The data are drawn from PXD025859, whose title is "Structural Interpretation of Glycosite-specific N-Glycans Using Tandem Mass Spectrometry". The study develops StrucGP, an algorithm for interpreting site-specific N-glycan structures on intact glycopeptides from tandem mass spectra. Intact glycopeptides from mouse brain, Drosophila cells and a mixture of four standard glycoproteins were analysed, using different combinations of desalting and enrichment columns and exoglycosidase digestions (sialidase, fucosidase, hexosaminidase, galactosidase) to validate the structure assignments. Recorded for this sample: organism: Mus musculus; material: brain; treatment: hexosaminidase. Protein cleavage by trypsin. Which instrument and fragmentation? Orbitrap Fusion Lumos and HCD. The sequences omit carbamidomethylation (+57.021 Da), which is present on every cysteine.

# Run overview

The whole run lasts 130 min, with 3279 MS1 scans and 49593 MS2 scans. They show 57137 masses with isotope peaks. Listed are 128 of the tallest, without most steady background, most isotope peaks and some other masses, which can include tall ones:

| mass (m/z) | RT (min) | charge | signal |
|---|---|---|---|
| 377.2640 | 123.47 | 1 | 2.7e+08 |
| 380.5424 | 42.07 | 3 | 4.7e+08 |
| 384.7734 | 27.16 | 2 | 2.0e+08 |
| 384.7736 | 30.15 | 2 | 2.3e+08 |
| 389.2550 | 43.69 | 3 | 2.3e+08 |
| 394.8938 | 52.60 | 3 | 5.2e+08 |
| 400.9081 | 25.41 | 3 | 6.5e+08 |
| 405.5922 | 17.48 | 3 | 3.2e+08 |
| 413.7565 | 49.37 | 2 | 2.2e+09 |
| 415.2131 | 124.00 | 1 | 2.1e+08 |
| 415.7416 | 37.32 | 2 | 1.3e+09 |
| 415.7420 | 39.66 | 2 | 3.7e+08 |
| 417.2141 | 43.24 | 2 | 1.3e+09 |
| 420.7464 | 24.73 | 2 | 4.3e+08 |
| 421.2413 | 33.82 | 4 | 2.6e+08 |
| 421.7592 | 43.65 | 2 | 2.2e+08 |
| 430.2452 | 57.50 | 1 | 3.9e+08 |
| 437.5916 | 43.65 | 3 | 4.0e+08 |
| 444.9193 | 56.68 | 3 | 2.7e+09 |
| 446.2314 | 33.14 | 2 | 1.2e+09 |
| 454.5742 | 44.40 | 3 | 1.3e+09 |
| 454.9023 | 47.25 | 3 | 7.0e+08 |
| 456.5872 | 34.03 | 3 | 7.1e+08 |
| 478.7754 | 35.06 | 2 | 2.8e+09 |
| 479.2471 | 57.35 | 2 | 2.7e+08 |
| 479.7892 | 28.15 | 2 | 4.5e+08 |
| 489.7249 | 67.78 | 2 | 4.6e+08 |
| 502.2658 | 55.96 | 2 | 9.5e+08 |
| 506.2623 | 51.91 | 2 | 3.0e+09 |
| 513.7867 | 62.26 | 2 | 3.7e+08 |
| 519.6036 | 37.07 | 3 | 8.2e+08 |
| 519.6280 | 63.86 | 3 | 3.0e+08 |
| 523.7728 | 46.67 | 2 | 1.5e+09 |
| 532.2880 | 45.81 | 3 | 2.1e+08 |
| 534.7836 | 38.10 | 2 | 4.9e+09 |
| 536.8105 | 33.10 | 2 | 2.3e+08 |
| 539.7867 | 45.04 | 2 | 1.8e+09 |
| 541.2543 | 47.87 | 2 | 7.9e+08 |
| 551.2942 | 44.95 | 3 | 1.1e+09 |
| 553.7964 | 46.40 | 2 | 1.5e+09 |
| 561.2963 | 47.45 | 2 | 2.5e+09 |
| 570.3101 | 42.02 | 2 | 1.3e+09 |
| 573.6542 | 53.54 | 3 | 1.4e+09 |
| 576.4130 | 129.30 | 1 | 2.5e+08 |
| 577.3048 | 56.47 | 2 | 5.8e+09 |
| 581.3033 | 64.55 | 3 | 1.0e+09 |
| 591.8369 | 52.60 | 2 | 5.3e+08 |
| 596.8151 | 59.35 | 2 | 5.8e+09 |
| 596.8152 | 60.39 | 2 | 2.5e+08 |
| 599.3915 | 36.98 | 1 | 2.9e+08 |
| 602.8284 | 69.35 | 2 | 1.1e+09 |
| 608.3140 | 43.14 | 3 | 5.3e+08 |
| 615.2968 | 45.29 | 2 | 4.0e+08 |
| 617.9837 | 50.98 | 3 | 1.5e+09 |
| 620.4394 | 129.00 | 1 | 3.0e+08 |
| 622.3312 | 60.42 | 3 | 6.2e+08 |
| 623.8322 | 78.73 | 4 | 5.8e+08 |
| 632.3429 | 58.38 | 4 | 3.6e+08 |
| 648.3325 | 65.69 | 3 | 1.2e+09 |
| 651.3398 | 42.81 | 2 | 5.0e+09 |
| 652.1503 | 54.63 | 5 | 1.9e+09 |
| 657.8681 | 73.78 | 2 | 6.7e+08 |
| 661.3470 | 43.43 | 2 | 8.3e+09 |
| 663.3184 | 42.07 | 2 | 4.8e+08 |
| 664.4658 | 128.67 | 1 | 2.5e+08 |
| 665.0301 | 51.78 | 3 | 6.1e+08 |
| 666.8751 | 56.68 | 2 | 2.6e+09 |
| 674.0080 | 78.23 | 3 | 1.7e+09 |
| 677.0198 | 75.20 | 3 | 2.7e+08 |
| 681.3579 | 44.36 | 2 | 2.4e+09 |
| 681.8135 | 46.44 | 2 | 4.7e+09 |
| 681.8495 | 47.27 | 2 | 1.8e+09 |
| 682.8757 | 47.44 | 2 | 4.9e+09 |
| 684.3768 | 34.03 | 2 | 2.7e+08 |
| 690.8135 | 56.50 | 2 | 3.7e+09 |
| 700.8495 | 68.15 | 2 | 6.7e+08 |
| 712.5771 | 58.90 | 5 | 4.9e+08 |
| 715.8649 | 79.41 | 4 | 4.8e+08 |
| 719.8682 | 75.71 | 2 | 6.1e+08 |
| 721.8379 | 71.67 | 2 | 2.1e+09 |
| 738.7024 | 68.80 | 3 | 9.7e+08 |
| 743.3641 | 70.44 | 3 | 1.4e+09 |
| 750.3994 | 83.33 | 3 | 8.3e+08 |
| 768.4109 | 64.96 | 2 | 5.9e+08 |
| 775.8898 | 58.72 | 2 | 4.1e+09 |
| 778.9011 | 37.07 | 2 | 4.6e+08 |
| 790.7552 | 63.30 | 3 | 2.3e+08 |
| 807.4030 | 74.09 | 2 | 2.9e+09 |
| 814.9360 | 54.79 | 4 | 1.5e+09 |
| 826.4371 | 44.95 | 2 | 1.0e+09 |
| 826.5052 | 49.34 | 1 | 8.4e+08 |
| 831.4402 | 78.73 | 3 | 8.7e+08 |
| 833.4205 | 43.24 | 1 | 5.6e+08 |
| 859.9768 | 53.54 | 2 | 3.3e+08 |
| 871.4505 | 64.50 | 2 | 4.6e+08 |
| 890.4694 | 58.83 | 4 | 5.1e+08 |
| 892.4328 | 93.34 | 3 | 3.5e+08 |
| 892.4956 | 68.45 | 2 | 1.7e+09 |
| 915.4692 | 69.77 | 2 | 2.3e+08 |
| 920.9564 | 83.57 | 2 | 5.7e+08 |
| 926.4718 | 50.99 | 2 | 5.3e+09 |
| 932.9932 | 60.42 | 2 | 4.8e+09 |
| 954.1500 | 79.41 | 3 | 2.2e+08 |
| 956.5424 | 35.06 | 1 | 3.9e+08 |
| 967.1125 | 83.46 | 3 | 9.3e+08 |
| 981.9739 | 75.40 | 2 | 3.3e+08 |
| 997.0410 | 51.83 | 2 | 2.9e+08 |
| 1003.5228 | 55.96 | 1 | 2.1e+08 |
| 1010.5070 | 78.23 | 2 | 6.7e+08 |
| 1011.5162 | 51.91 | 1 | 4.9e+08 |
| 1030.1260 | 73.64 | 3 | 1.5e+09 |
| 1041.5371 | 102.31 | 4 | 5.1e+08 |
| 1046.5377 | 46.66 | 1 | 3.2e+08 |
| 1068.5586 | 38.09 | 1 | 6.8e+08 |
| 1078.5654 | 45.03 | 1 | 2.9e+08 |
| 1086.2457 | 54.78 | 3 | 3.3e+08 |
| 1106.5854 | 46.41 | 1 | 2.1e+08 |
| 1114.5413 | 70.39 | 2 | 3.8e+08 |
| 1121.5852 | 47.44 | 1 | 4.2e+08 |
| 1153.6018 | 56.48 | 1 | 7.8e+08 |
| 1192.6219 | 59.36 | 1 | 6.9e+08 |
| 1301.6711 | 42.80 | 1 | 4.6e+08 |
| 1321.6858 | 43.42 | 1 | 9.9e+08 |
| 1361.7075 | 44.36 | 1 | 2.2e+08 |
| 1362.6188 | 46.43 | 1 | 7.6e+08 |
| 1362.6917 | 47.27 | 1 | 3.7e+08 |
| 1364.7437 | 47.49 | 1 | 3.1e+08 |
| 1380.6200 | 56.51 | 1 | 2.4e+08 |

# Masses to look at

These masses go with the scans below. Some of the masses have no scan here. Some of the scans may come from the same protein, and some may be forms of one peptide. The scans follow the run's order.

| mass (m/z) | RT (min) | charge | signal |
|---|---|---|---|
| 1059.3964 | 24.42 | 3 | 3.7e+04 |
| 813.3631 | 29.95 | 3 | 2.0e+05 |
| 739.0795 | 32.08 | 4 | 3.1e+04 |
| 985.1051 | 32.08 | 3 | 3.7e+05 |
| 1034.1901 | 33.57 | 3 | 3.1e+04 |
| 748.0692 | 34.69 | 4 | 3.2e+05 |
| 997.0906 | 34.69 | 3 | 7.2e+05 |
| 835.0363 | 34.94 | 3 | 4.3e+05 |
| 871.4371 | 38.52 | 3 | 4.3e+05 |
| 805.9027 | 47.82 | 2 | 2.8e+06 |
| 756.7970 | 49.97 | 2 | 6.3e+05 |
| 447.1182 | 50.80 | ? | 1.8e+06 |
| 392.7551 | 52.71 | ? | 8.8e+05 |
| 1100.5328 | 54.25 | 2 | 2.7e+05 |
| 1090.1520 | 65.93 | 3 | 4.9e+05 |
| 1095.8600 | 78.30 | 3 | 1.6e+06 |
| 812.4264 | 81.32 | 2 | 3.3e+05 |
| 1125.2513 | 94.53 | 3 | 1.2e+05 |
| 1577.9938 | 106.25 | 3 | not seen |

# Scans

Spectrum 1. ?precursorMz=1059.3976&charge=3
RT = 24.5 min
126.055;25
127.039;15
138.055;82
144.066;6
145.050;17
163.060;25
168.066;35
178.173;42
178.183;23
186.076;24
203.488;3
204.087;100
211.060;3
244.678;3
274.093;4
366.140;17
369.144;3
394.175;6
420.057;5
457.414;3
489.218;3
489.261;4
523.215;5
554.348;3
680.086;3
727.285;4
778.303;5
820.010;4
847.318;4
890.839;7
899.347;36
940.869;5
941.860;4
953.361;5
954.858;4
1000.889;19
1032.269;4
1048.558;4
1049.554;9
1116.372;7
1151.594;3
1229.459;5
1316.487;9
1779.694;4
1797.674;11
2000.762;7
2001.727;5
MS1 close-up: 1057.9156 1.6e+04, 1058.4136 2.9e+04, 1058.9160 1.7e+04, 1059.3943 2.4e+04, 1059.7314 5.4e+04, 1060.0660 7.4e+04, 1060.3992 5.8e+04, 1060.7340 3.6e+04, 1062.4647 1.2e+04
Candidates: {"N[Glycan:HexNAc2Hex6]ETHSICSACDESCK": "90%"}
Source protein: Protein disulfide isomerase Creld2 (Creld2, Q9CYA0)
Ion assignments: 204.087 (HexNAc); 138.055 (HexNAc fragment); 899.347 (Y0++); 168.066 (HexNAc-2H2O); 186.076 (HexNAc-H2O); 1000.889 (Y1++); 366.140 (HexHexNAc); 1797.674 (Y0+); 1316.487 (y11+); 1116.372 (y9+); 2000.762 (Y1+); 144.066 (HexNAc fragment); 394.175 (y3+); 1229.459 (y10+); 523.215 (y4+)

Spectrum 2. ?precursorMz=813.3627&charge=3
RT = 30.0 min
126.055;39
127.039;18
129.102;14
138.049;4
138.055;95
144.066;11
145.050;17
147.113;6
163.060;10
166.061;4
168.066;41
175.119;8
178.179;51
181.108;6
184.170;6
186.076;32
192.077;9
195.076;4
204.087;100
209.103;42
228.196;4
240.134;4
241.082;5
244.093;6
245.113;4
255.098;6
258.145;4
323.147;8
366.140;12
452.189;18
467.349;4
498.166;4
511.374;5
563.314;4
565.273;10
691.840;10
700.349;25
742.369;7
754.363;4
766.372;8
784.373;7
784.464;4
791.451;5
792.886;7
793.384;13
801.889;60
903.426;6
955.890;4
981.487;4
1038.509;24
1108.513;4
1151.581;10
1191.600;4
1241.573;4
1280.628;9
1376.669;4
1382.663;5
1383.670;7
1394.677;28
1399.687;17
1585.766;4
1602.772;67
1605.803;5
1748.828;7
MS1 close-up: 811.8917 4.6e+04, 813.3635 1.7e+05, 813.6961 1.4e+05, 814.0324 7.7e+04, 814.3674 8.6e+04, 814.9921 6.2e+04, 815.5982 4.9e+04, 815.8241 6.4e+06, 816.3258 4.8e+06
Candidates: {"AHNELGTN[Glycan:HexNAc2Hex3Fuc1]STSLR": "90%"}
Source protein: Immunoglobulin superfamily containing leucine-rich repeat protein 2 (Islr2, Q5RKR3)
Ion assignments: 204.087 (HexNAc); 138.055 (HexNAc fragment); 1602.772 (Y1+); 801.889 (Y1++); 209.103 (b2+); 168.066 (HexNAc-2H2O); 186.076 (HexNAc-H2O); 700.349 (Y0++); 452.189 (b4+); 1399.687 (Y0+); 366.140 (HexHexNAc); 144.066 (HexNAc fragment); 565.273 (b5+); 175.119 (y1+); 323.147 (b3+); 1748.828 (Y1+Fuc+); 903.426 (Y2++); 181.108 (a2+); 244.093 (int. NE); 563.314 (y5+); 1191.600 (y11+)

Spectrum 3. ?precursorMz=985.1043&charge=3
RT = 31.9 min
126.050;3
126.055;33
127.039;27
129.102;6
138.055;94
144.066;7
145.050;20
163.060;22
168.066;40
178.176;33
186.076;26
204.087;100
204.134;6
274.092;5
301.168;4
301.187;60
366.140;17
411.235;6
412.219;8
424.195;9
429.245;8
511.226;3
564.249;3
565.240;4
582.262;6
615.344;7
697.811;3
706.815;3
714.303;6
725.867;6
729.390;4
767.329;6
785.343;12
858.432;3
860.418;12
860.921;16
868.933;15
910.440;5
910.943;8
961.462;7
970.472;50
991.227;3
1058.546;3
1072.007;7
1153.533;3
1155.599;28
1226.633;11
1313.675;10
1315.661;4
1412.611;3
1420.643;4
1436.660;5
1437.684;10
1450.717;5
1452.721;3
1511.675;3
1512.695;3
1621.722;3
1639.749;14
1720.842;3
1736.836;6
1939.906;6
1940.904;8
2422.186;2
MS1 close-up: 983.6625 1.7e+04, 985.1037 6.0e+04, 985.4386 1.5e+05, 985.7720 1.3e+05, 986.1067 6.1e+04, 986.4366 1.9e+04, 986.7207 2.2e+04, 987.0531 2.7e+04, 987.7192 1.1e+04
Candidates: {"TAN[Glycan:HexNAc2Hex5]HSAPSLENSVQPGK": "90%"}
Source protein: Glutathione hydrolase 7 (Ggt7, Q99JP7)
Ion assignments: 204.087 (HexNAc); 138.055 (HexNAc fragment); 301.187 (y3+); 970.472 (Y1++); 168.066 (HexNAc-2H2O); 1155.599 (y11+); 186.076 (HexNAc-H2O); 366.140 (HexHexNAc); 868.933 (Y0++); 1226.633 (y12+); 1313.675 (y13+); 424.195 (b4+); 412.219 (y4-NH3+); 429.245 (y4+); 144.066 (HexNAc fragment); 615.344 (y6+); 1072.007 (Y2++); 129.102 (y1-H2O+); 411.235 (y4-H2O+); 725.867 (y14++); 582.262 (b6+); 1736.836 (Y0+); 204.134 (y2+); 1450.717 (y14+); 1436.660 (b14+); 565.240 (b6-NH3+); 729.390 (y7+); 858.432 (y8+); 511.226 (b5+); 1058.546 (y10+); 564.249 (b6-H2O+)

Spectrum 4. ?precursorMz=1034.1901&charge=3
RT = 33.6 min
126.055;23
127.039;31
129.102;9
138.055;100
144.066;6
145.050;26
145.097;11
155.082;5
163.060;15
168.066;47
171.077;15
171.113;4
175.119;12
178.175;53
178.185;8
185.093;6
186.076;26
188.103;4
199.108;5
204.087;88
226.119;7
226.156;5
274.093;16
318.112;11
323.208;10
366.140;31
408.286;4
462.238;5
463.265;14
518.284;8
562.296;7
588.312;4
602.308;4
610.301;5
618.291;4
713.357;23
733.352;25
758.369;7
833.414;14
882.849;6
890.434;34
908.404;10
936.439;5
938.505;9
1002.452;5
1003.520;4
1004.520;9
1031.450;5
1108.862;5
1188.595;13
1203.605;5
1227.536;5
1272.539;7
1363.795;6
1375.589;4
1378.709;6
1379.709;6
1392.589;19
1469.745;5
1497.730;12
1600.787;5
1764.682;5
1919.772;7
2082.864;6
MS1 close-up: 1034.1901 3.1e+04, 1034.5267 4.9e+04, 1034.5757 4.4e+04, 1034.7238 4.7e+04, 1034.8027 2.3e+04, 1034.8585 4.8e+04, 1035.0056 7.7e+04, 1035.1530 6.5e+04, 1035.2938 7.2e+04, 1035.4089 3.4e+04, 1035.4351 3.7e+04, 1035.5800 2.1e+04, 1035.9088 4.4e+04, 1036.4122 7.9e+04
Candidates: {"GSPTPSGTRPTTGQATPQSQQPPKPPEQSR": "60%"}
Source protein: Protein piccolo (Pclo, Q9QYX7), if the peptide is right
Ion assignments: 713.357 (y6+); 175.119 (y1+); 1497.730 (b16+); 938.505 (y8+); 518.284 (y9++); 1379.709 (y26++); 1378.709 (y12+); 1469.745 (y28-H2O++)

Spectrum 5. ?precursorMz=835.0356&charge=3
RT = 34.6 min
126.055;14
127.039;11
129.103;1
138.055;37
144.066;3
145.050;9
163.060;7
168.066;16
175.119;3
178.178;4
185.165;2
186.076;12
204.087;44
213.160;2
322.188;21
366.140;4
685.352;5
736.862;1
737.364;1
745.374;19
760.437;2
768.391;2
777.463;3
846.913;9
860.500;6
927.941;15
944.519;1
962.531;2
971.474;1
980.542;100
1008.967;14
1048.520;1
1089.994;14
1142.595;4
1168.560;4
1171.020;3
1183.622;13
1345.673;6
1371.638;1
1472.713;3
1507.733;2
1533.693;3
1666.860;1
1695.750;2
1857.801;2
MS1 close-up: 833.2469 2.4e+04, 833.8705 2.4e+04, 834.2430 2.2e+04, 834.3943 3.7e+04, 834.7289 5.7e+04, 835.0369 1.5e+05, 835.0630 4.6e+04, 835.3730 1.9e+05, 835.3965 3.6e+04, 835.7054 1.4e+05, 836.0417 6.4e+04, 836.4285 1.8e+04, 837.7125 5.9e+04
Candidates: {"RN[Glycan:HexNAc2Hex5]ESHLIDFR": "90%"}
Source protein: Glutathione hydrolase 7 (Ggt7, Q99JP7)
Ion assignments: 204.087 (HexNAc); 138.055 (HexNAc fragment); 322.188 (y2+); 745.374 (Y1++); 168.066 (HexNAc-2H2O); 927.941 (Y3++); 1089.994 (Y5++); 1008.967 (Y4++); 186.076 (HexNAc-H2O); 846.913 (Y2++); 366.140 (HexHexNAc); 144.066 (HexNAc fragment); 175.119 (y1+); 737.364 (b6+)

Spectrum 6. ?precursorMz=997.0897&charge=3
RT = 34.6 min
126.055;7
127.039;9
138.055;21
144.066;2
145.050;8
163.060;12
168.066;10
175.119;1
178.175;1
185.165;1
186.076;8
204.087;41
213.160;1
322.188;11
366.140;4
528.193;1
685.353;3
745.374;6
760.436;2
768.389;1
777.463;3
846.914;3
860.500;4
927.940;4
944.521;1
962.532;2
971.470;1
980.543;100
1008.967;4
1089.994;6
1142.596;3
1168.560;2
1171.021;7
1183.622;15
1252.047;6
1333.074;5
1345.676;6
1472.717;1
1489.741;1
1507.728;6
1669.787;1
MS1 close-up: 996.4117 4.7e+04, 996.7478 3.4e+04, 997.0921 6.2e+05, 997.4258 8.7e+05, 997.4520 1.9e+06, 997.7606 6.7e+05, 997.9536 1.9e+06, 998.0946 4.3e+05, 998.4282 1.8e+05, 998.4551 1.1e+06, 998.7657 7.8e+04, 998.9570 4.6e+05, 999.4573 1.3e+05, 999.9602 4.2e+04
Candidates: {"RN[Glycan:HexNAc2Hex8]ESHLIDFR": "90%"}
Source protein: Glutathione hydrolase 7 (Ggt7, Q99JP7)
Ion assignments: 204.087 (HexNAc); 138.055 (HexNAc fragment); 322.188 (y2+); 168.066 (HexNAc-2H2O); 186.076 (HexNAc-H2O); 745.374 (Y1++); 1089.994 (Y5++); 366.140 (HexHexNAc); 1008.967 (Y4++); 927.940 (Y3++); 846.914 (Y2++); 144.066 (HexNAc fragment); 175.119 (y1+); 1489.741 (Y1+); 528.193 (Hex2HexNAc)

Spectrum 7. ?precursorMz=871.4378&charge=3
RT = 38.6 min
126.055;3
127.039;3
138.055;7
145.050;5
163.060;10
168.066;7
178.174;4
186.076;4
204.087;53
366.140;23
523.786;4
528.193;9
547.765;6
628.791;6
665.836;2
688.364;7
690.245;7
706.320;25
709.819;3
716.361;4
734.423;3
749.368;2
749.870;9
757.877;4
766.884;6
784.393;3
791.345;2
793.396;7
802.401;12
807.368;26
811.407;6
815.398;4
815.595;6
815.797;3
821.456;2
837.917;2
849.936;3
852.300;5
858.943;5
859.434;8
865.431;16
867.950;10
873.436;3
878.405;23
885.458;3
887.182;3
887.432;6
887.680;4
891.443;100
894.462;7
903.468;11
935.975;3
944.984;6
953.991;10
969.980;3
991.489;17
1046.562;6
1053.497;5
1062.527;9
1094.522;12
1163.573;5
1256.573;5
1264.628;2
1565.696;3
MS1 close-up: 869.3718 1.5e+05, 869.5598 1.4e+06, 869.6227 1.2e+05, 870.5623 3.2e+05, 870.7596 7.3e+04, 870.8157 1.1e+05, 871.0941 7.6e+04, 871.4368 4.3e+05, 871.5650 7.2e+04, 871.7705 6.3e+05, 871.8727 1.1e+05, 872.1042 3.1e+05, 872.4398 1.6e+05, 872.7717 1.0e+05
Candidates: {"AQRPSTTTTTTTTTTALATPAGCSSK": "90%"}
Source protein: Nucleoporin NUP188 (Nup188, Q6ZQH8)
Ion assignments: 807.368 (y8+); 706.320 (y7+); 878.405 (y9+); 991.489 (y10+); 865.431 (precursor-H2O+++); 802.401 (b16-H2O++); 903.468 (b18++); 867.950 (b17++); 953.991 (b19++); 1062.527 (y11+); 859.434 (b17-NH3++); 894.462 (b18-H2O++); 766.884 (b15-H2O++); 944.984 (b19-H2O++); 811.407 (b16++); 858.943 (b17-H2O++); 1163.573 (y12+); 716.361 (b14-H2O++); 784.393 (y16++); 665.836 (b13-H2O++); 1264.628 (y13+)

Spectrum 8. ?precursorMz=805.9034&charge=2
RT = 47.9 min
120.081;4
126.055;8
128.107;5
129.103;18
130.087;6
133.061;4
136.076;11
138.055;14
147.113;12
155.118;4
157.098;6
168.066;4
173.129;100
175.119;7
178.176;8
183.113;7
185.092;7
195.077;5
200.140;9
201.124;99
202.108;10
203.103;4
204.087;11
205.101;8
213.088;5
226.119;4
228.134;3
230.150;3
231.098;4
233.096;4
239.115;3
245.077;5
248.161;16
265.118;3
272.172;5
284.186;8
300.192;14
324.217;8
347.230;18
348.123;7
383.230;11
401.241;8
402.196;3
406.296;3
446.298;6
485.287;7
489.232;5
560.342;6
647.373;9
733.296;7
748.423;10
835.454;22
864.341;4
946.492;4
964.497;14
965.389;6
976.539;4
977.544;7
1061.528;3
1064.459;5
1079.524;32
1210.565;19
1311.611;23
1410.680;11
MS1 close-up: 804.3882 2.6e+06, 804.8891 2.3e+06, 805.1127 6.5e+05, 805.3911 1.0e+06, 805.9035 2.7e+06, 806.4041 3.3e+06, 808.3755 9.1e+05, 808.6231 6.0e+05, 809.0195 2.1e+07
Candidates: {"TVVTMDESTSNVVTK": "99%"}
Source protein: Protein piccolo (Pclo, Q9QYX7)
Ion assignments: 173.129 (a2+); 201.124 (b2+); 1079.524 (y10+); 1311.611 (y12+); 835.454 (y8+); 1210.565 (y11+); 129.103 (y1-H2O+); 347.230 (y3+); 248.161 (y2+); 300.192 (b3+); 964.497 (y9+); 147.113 (y1+); 383.230 (b4-H2O+); 1410.680 (y13+); 748.423 (y7+); 647.373 (y6+); 205.101 (int. TM-CO); 401.241 (b4+); 348.123 (int. TMD); 183.113 (b2-H2O+); 446.298 (y4+); 560.342 (y5+); 130.087 (y1-NH3+); 245.077 (int. DE); 233.096 (int. TM); 946.492 (y9-H2O+); 402.196 (int. TSNV); 230.150 (y2-H2O+)

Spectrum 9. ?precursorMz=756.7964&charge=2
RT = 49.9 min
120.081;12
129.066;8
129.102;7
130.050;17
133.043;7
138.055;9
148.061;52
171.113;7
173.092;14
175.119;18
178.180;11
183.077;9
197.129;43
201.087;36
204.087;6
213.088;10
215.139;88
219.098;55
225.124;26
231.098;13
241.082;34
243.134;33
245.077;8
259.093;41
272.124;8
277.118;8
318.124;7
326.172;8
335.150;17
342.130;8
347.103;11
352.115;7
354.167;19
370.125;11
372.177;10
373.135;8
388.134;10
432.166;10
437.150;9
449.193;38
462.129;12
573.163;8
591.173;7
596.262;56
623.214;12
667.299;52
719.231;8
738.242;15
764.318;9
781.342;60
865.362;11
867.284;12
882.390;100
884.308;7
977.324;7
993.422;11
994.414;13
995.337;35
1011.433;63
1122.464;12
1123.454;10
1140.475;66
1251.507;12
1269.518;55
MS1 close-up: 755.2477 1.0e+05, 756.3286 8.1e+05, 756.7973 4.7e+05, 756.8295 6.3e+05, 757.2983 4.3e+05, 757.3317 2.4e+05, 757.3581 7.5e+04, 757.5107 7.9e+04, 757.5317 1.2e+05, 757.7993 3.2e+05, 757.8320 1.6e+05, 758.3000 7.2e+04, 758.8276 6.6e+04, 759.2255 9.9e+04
Candidates: {"FECGEDEQVAEAE": "99%"}
Source protein: Elongation factor Ts, mitochondrial (Tsfm, Q9CZR8)
Ion assignments: 219.098 (y2+); 148.061 (y1+); 201.087 (y2-H2O+); 995.337 (b8+); 130.050 (y1-H2O+); 738.242 (b6+); 623.214 (b5+); 867.284 (b7+); 120.081 (F immonium); 437.150 (b3+); 277.118 (b2+); 133.043 (C(cam) immonium); 977.324 (b8-H2O+)
Apparently also in the isolation window: ELEEETNAFNCR, 2+, precursor 756.33. Ions: 175.119 (y1+); 243.134 (b2+); 335.150 (y2+); 372.177 (b3+); 449.193 (y3+); 596.262 (y4+); 667.299 (y5+); 781.342 (y6+); 882.390 (y7+); 1011.433 (y8+); 1140.475 (y9+); 1269.518 (y10+)

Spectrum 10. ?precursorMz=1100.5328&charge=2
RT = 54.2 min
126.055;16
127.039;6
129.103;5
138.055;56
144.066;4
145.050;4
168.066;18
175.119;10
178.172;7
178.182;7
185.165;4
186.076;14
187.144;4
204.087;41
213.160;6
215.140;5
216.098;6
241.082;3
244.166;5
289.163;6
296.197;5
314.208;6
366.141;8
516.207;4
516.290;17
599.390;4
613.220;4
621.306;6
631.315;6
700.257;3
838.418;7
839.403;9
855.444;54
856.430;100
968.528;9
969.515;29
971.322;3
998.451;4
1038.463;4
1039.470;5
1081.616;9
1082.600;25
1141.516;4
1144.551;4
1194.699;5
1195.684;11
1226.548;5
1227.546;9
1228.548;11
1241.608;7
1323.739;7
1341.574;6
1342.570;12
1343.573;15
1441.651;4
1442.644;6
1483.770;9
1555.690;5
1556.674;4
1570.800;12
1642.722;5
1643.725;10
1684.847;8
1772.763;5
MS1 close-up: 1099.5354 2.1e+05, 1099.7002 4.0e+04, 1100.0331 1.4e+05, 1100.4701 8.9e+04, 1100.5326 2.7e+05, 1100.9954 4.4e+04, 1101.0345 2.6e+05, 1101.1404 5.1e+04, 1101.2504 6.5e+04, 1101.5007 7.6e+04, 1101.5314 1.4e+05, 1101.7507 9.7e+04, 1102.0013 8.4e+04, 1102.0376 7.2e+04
Candidates: {"NTNDANSCQIIIPQNQVNR selected as M+1": "90%"}
Source protein: Rab GDP dissociation inhibitor alpha (Gdi1, P50396) (or a close relative)
Ion assignments: 855.444 (y7+); 516.290 (y4+); 175.119 (y1+); 968.528 (y8+); 1081.616 (y9+); 838.418 (y7-NH3+); 289.163 (y2+); 216.098 (b2+); 1194.699 (y10+); 516.207 (b5+); 613.220 (b6-NH3+); 700.257 (b7-NH3+)

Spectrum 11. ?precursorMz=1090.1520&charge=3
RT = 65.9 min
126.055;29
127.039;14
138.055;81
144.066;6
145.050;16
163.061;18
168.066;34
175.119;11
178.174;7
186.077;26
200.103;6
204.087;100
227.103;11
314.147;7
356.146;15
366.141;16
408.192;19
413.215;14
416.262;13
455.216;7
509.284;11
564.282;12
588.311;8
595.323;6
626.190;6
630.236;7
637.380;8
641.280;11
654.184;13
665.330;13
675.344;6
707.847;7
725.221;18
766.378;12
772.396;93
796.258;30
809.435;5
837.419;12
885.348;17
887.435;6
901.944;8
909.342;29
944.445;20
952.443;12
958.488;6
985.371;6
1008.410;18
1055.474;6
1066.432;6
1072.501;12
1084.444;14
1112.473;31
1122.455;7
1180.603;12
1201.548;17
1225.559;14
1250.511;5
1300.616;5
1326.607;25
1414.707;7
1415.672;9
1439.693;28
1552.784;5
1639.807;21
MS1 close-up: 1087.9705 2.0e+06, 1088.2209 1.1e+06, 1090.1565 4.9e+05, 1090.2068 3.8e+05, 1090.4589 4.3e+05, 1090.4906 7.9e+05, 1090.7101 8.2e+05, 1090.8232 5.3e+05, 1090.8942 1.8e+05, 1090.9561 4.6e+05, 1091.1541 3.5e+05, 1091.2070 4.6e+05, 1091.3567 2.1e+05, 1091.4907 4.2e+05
Candidates: {"GEAGGEEPEEVPEEGLDEDVEQGDPSGDLQR": "90%"}
Source protein: Immunoglobulin superfamily containing leucine-rich repeat protein 2 (Islr2, Q5RKR3)
Ion assignments: 772.396 (y7+); 944.445 (y9+); 1201.548 (y11+); 356.146 (int. EEP); 1084.444 (b11+); 416.262 (y3+); 1072.501 (y10+); 641.280 (int. PEEGLD); 175.119 (y1+); 588.311 (y5+); 455.216 (int. PEEV); 630.236 (b7+); 985.371 (b10+); 675.344 (y6+); 1066.432 (b11-H2O+); 1055.474 (y10-NH3+); 1300.616 (y12+)

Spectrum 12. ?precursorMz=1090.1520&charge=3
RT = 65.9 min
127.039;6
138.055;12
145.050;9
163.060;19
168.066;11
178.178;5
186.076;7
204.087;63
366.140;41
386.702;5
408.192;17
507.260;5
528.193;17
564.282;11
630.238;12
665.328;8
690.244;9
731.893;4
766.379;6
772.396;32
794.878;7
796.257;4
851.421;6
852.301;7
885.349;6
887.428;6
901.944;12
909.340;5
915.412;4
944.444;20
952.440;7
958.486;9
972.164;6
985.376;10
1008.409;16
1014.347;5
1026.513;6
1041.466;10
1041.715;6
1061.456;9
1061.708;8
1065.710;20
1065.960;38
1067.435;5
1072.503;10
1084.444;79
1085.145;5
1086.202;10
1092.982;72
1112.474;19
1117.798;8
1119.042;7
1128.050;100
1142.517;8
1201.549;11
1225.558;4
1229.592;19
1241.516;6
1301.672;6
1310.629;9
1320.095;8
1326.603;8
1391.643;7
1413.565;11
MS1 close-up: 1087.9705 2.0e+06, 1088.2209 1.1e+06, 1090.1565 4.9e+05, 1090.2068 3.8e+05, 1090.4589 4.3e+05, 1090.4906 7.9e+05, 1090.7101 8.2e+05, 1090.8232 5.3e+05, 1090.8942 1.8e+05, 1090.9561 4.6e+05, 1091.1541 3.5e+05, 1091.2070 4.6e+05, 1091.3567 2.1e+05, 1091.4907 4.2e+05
The same precursor as scan 11 and at about the same time. The peaks in common include scan 11's b7+, b10+, b11+, y7+, y9+, y10+ and y11+.
Candidates: {"GEAGGEEPEEVPEEGLDEDVEQGDPSGDLQR": "90%"}
Source protein: Immunoglobulin superfamily containing leucine-rich repeat protein 2 (Islr2, Q5RKR3)
Ion assignments: 1084.444 (b11+); 1092.982 (y20++); 772.396 (y7+); 944.444 (y9+); 630.238 (b7+); 1201.549 (y11+); 985.376 (b10+); 1072.503 (y10+); 1320.095 (y24++); 1142.517 (y21++); 887.428 (y8+); 386.702 (y7++); 915.412 (y17++)

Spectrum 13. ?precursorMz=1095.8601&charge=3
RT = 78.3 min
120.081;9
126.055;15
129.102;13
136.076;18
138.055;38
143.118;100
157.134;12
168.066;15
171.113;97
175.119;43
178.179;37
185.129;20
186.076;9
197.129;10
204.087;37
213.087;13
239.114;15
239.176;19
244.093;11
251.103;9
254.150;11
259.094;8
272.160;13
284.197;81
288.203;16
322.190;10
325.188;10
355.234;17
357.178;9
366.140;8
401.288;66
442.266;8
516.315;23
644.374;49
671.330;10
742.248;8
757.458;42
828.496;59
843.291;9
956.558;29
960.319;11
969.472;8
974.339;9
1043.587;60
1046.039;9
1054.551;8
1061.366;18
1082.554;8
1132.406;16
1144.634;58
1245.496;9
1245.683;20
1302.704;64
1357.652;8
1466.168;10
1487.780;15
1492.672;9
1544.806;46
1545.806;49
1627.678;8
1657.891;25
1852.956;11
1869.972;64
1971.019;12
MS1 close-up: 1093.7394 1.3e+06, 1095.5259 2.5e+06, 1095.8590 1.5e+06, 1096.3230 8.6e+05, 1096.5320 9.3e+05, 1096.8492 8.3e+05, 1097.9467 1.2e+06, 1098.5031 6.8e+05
Candidates: {"AVLASMDN[Deamidated]ENMHTPDIGGQGTTSQAIQDIIR selected as M+1": "45%", "AVLASMDNEN[Deamidated]MHTPDIGGQGTTSQAIQDIIR selected as M+1": "40%"}
Source protein: Isocitrate dehydrogenase [NAD] subunit gamma 1, mitochondrial (Idh3g, P70404)
Ion assignments (top candidate): 143.118 (a2+); 171.113 (b2+); 284.197 (b3+); 401.288 (y3+); 1302.704 (y12+); 1869.972 (y18+); 1043.587 (y9+); 828.496 (y7+); 1144.634 (y10+); 644.374 (y5+); 1545.806 (y15+ isotope); 1544.806 (y15+); 175.119 (y1+); 757.458 (y6+); 956.558 (y8+); 1657.891 (y16+); 516.315 (y4+); 1245.683 (y11+); 185.129 (int. LA); 355.234 (b4+); 288.203 (y2+); 239.114 (int. HT); 1487.780 (y14+); 213.087 (int. PD); 272.160 (int. LAS); 157.134 (int. LA-CO); 1971.019 (y19+); 1852.956 (y18-NH3+); 254.150 (int. LAS-H2O); 244.093 (int. EN); 357.178 (int. IQD); 1492.672 (y28-NH3++); 442.266 (b5+); 1627.678 (b15+); 1054.551 (y20++)

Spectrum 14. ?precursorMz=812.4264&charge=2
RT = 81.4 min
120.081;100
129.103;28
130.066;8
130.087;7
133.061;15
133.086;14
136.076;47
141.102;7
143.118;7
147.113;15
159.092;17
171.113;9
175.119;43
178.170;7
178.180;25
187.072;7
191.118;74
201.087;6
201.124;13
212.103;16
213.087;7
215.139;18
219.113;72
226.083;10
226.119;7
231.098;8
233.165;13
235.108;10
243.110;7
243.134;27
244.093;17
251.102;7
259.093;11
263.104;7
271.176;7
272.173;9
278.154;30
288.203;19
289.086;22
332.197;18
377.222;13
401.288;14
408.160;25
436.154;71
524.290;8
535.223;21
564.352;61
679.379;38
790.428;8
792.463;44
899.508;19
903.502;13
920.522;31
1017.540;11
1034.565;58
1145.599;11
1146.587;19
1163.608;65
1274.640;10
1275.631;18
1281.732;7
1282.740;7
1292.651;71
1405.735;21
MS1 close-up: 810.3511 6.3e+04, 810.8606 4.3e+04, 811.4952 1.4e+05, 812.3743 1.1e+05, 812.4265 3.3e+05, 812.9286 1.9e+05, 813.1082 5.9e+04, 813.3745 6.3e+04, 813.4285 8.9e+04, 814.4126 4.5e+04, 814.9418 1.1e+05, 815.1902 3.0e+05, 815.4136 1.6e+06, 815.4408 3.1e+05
Candidates: {"AFLEENQLDYIIR": "99%"}
Source protein: Serine/threonine-protein phosphatase 5 (Ppp5c, Q60676)
Ion assignments: 120.081 (F immonium); 191.118 (a2+); 219.113 (b2+); 1292.651 (y10+); 1163.608 (y9+); 564.352 (y4+); 1034.565 (y8+); 136.076 (Y immonium); 792.463 (y6+); 175.119 (y1+); 679.379 (y5+); 920.522 (y7+); 243.134 (int. LE); 1405.735 (y11+); 1146.587 (y9-NH3+); 288.203 (y2+); 332.197 (b3+); 1275.631 (y10-NH3+); 215.139 (int. LE-CO); 244.093 (int. EN); 401.288 (y3+); 903.502 (y7-NH3+); 259.093 (int. EE); 1017.540 (y8-NH3+); 1145.599 (y9-H2O+); 226.083 (int. EN-H2O); 1274.640 (y10-H2O+); 231.098 (int. EE-CO); 271.176 (y2-NH3+); 243.110 (int. NQ)

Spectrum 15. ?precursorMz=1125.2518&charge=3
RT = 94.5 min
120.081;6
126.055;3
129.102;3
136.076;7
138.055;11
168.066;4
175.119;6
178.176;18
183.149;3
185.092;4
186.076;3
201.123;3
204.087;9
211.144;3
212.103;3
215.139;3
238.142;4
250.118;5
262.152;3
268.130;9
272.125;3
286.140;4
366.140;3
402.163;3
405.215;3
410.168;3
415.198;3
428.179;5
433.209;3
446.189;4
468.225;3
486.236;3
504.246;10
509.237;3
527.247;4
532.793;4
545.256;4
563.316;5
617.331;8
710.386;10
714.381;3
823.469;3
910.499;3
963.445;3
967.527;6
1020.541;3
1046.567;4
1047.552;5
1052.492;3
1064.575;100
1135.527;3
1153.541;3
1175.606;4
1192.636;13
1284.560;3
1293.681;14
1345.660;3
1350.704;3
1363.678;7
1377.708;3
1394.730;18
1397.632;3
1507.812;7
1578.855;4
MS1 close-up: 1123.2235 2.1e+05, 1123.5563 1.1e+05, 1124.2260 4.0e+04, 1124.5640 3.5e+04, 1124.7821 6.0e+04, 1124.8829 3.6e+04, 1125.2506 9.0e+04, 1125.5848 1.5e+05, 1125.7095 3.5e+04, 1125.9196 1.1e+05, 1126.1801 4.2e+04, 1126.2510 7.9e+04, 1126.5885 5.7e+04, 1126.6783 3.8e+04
Candidates: {"SSN[Deamidated]GVVYSSVATPIPSTFAITTQPGSIFSTTVR": "90%"}
Source protein: Protein piccolo (Pclo, Q9QYX7)
Ion assignments: 1064.575 (y10+); 1394.730 (y13+); 1293.681 (y12+); 1192.636 (y11+); 504.246 (int. PSTFA); 710.386 (y6+); 268.130 (int. PST-H2O); 617.331 (int. PSTFAI); 1507.812 (y14+); 136.076 (Y immonium); 1363.678 (b14+); 120.081 (F immonium); 175.119 (y1+); 967.527 (y9+); 1047.552 (y10-NH3+); 428.179 (b5-H2O+); 563.316 (y5+); 532.793 (y10++); 527.247 (b6-H2O+); 1175.606 (y11-NH3+); 545.256 (b6+); 446.189 (b5+); 1578.855 (y15+); 185.092 (int. PS); 286.140 (int. PST); 1046.567 (y10-H2O+); 1153.541 (b12+); 1135.527 (b12-H2O+); 183.149 (int. PI-CO); 963.445 (b10-H2O+); 405.215 (int. GSIF); 272.125 (int. N[Deamidated]GV); 910.499 (y8+); 433.209 (int. PSTF); 1345.660 (b14-H2O+); 823.469 (y7+); 1377.708 (y13-NH3+); 215.139 (int. IT); 1052.492 (b11+); 211.144 (int. PI); 201.123 (int. SI)

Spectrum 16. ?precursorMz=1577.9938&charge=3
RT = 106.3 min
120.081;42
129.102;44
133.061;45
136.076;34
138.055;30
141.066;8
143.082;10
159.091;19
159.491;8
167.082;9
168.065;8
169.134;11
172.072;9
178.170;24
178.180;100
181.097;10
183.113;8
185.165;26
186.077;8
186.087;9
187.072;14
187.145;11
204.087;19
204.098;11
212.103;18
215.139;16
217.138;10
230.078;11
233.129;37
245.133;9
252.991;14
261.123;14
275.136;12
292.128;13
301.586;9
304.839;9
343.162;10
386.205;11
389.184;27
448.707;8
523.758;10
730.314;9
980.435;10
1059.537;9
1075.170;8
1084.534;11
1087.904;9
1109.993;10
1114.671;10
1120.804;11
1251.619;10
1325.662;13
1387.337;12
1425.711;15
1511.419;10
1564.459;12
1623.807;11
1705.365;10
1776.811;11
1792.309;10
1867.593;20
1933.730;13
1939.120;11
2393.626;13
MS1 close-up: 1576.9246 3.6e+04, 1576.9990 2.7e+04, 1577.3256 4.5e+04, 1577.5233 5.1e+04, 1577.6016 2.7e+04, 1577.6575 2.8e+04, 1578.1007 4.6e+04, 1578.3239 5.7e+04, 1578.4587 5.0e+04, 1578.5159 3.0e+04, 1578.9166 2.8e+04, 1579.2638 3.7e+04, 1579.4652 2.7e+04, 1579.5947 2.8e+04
Candidates: not identified

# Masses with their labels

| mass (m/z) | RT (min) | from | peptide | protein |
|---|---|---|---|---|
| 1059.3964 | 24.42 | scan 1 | N[Glycan:HexNAc2Hex6]ETHSICSACDESCK | Creld2 |
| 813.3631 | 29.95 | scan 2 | AHNELGTN[Glycan:HexNAc2Hex3Fuc1]STSLR | Islr2 |
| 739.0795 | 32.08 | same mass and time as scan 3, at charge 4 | TAN[Glycan:HexNAc2Hex5]HSAPSLENSVQPGK | Ggt7 |
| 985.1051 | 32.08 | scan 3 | TAN[Glycan:HexNAc2Hex5]HSAPSLENSVQPGK | Ggt7 |
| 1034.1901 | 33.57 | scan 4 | GSPTPSGTRPTTGQATPQSQQPPKPPEQSR (uncertain) | Pclo, if the peptide is right |
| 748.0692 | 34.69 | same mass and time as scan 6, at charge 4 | RN[Glycan:HexNAc2Hex8]ESHLIDFR | Ggt7 |
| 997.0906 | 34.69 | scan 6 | RN[Glycan:HexNAc2Hex8]ESHLIDFR | Ggt7 |
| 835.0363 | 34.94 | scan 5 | RN[Glycan:HexNAc2Hex5]ESHLIDFR | Ggt7 |
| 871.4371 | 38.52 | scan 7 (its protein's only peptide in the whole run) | AQRPSTTTTTTTTTTALATPAGCSSK | Nup188 (rests on one peptide) |
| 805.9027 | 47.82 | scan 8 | TVVTMDESTSNVVTK | Pclo |
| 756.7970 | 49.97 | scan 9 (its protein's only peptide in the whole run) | FECGEDEQVAEAE | Tsfm (rests on one peptide) |
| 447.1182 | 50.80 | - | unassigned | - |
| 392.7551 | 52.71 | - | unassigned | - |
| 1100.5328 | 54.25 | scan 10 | NTNDANSCQIIIPQNQVNR selected as M+1 | Gdi1 (or a close relative) |
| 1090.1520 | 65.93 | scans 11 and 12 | GEAGGEEPEEVPEEGLDEDVEQGDPSGDLQR | Islr2 |
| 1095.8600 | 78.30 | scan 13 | AVLASMDN[Deamidated]ENMHTPDIGGQGTTSQAIQDIIR selected as M+1 (uncertain) | Idh3g |
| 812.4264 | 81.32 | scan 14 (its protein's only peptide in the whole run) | AFLEENQLDYIIR | Ppp5c (rests on one peptide) |
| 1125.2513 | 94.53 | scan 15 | SSN[Deamidated]GVVYSSVATPIPSTFAITTQPGSIFSTTVR | Pclo |
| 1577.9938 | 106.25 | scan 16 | unassigned | - |

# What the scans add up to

- Scans 2, 11 and 12: 2 peptides of Immunoglobulin superfamily containing leucine-rich repeat protein 2 (Islr2, Q5RKR3). These scans cover residues 358-370 and 662-692 of its 745 residues.
- Scans 3, 5 and 6: 2 peptides of Glutathione hydrolase 7 (Ggt7, Q99JP7). These scans cover residues 197-206 and 521-537 of its 662 residues.
- Scans 8 and 15: 2 peptides of Protein piccolo (Pclo, Q9QYX7). These scans cover residues 2836-2850 and 3013-3045 of its 5068 residues. Scan 4 may belong here too.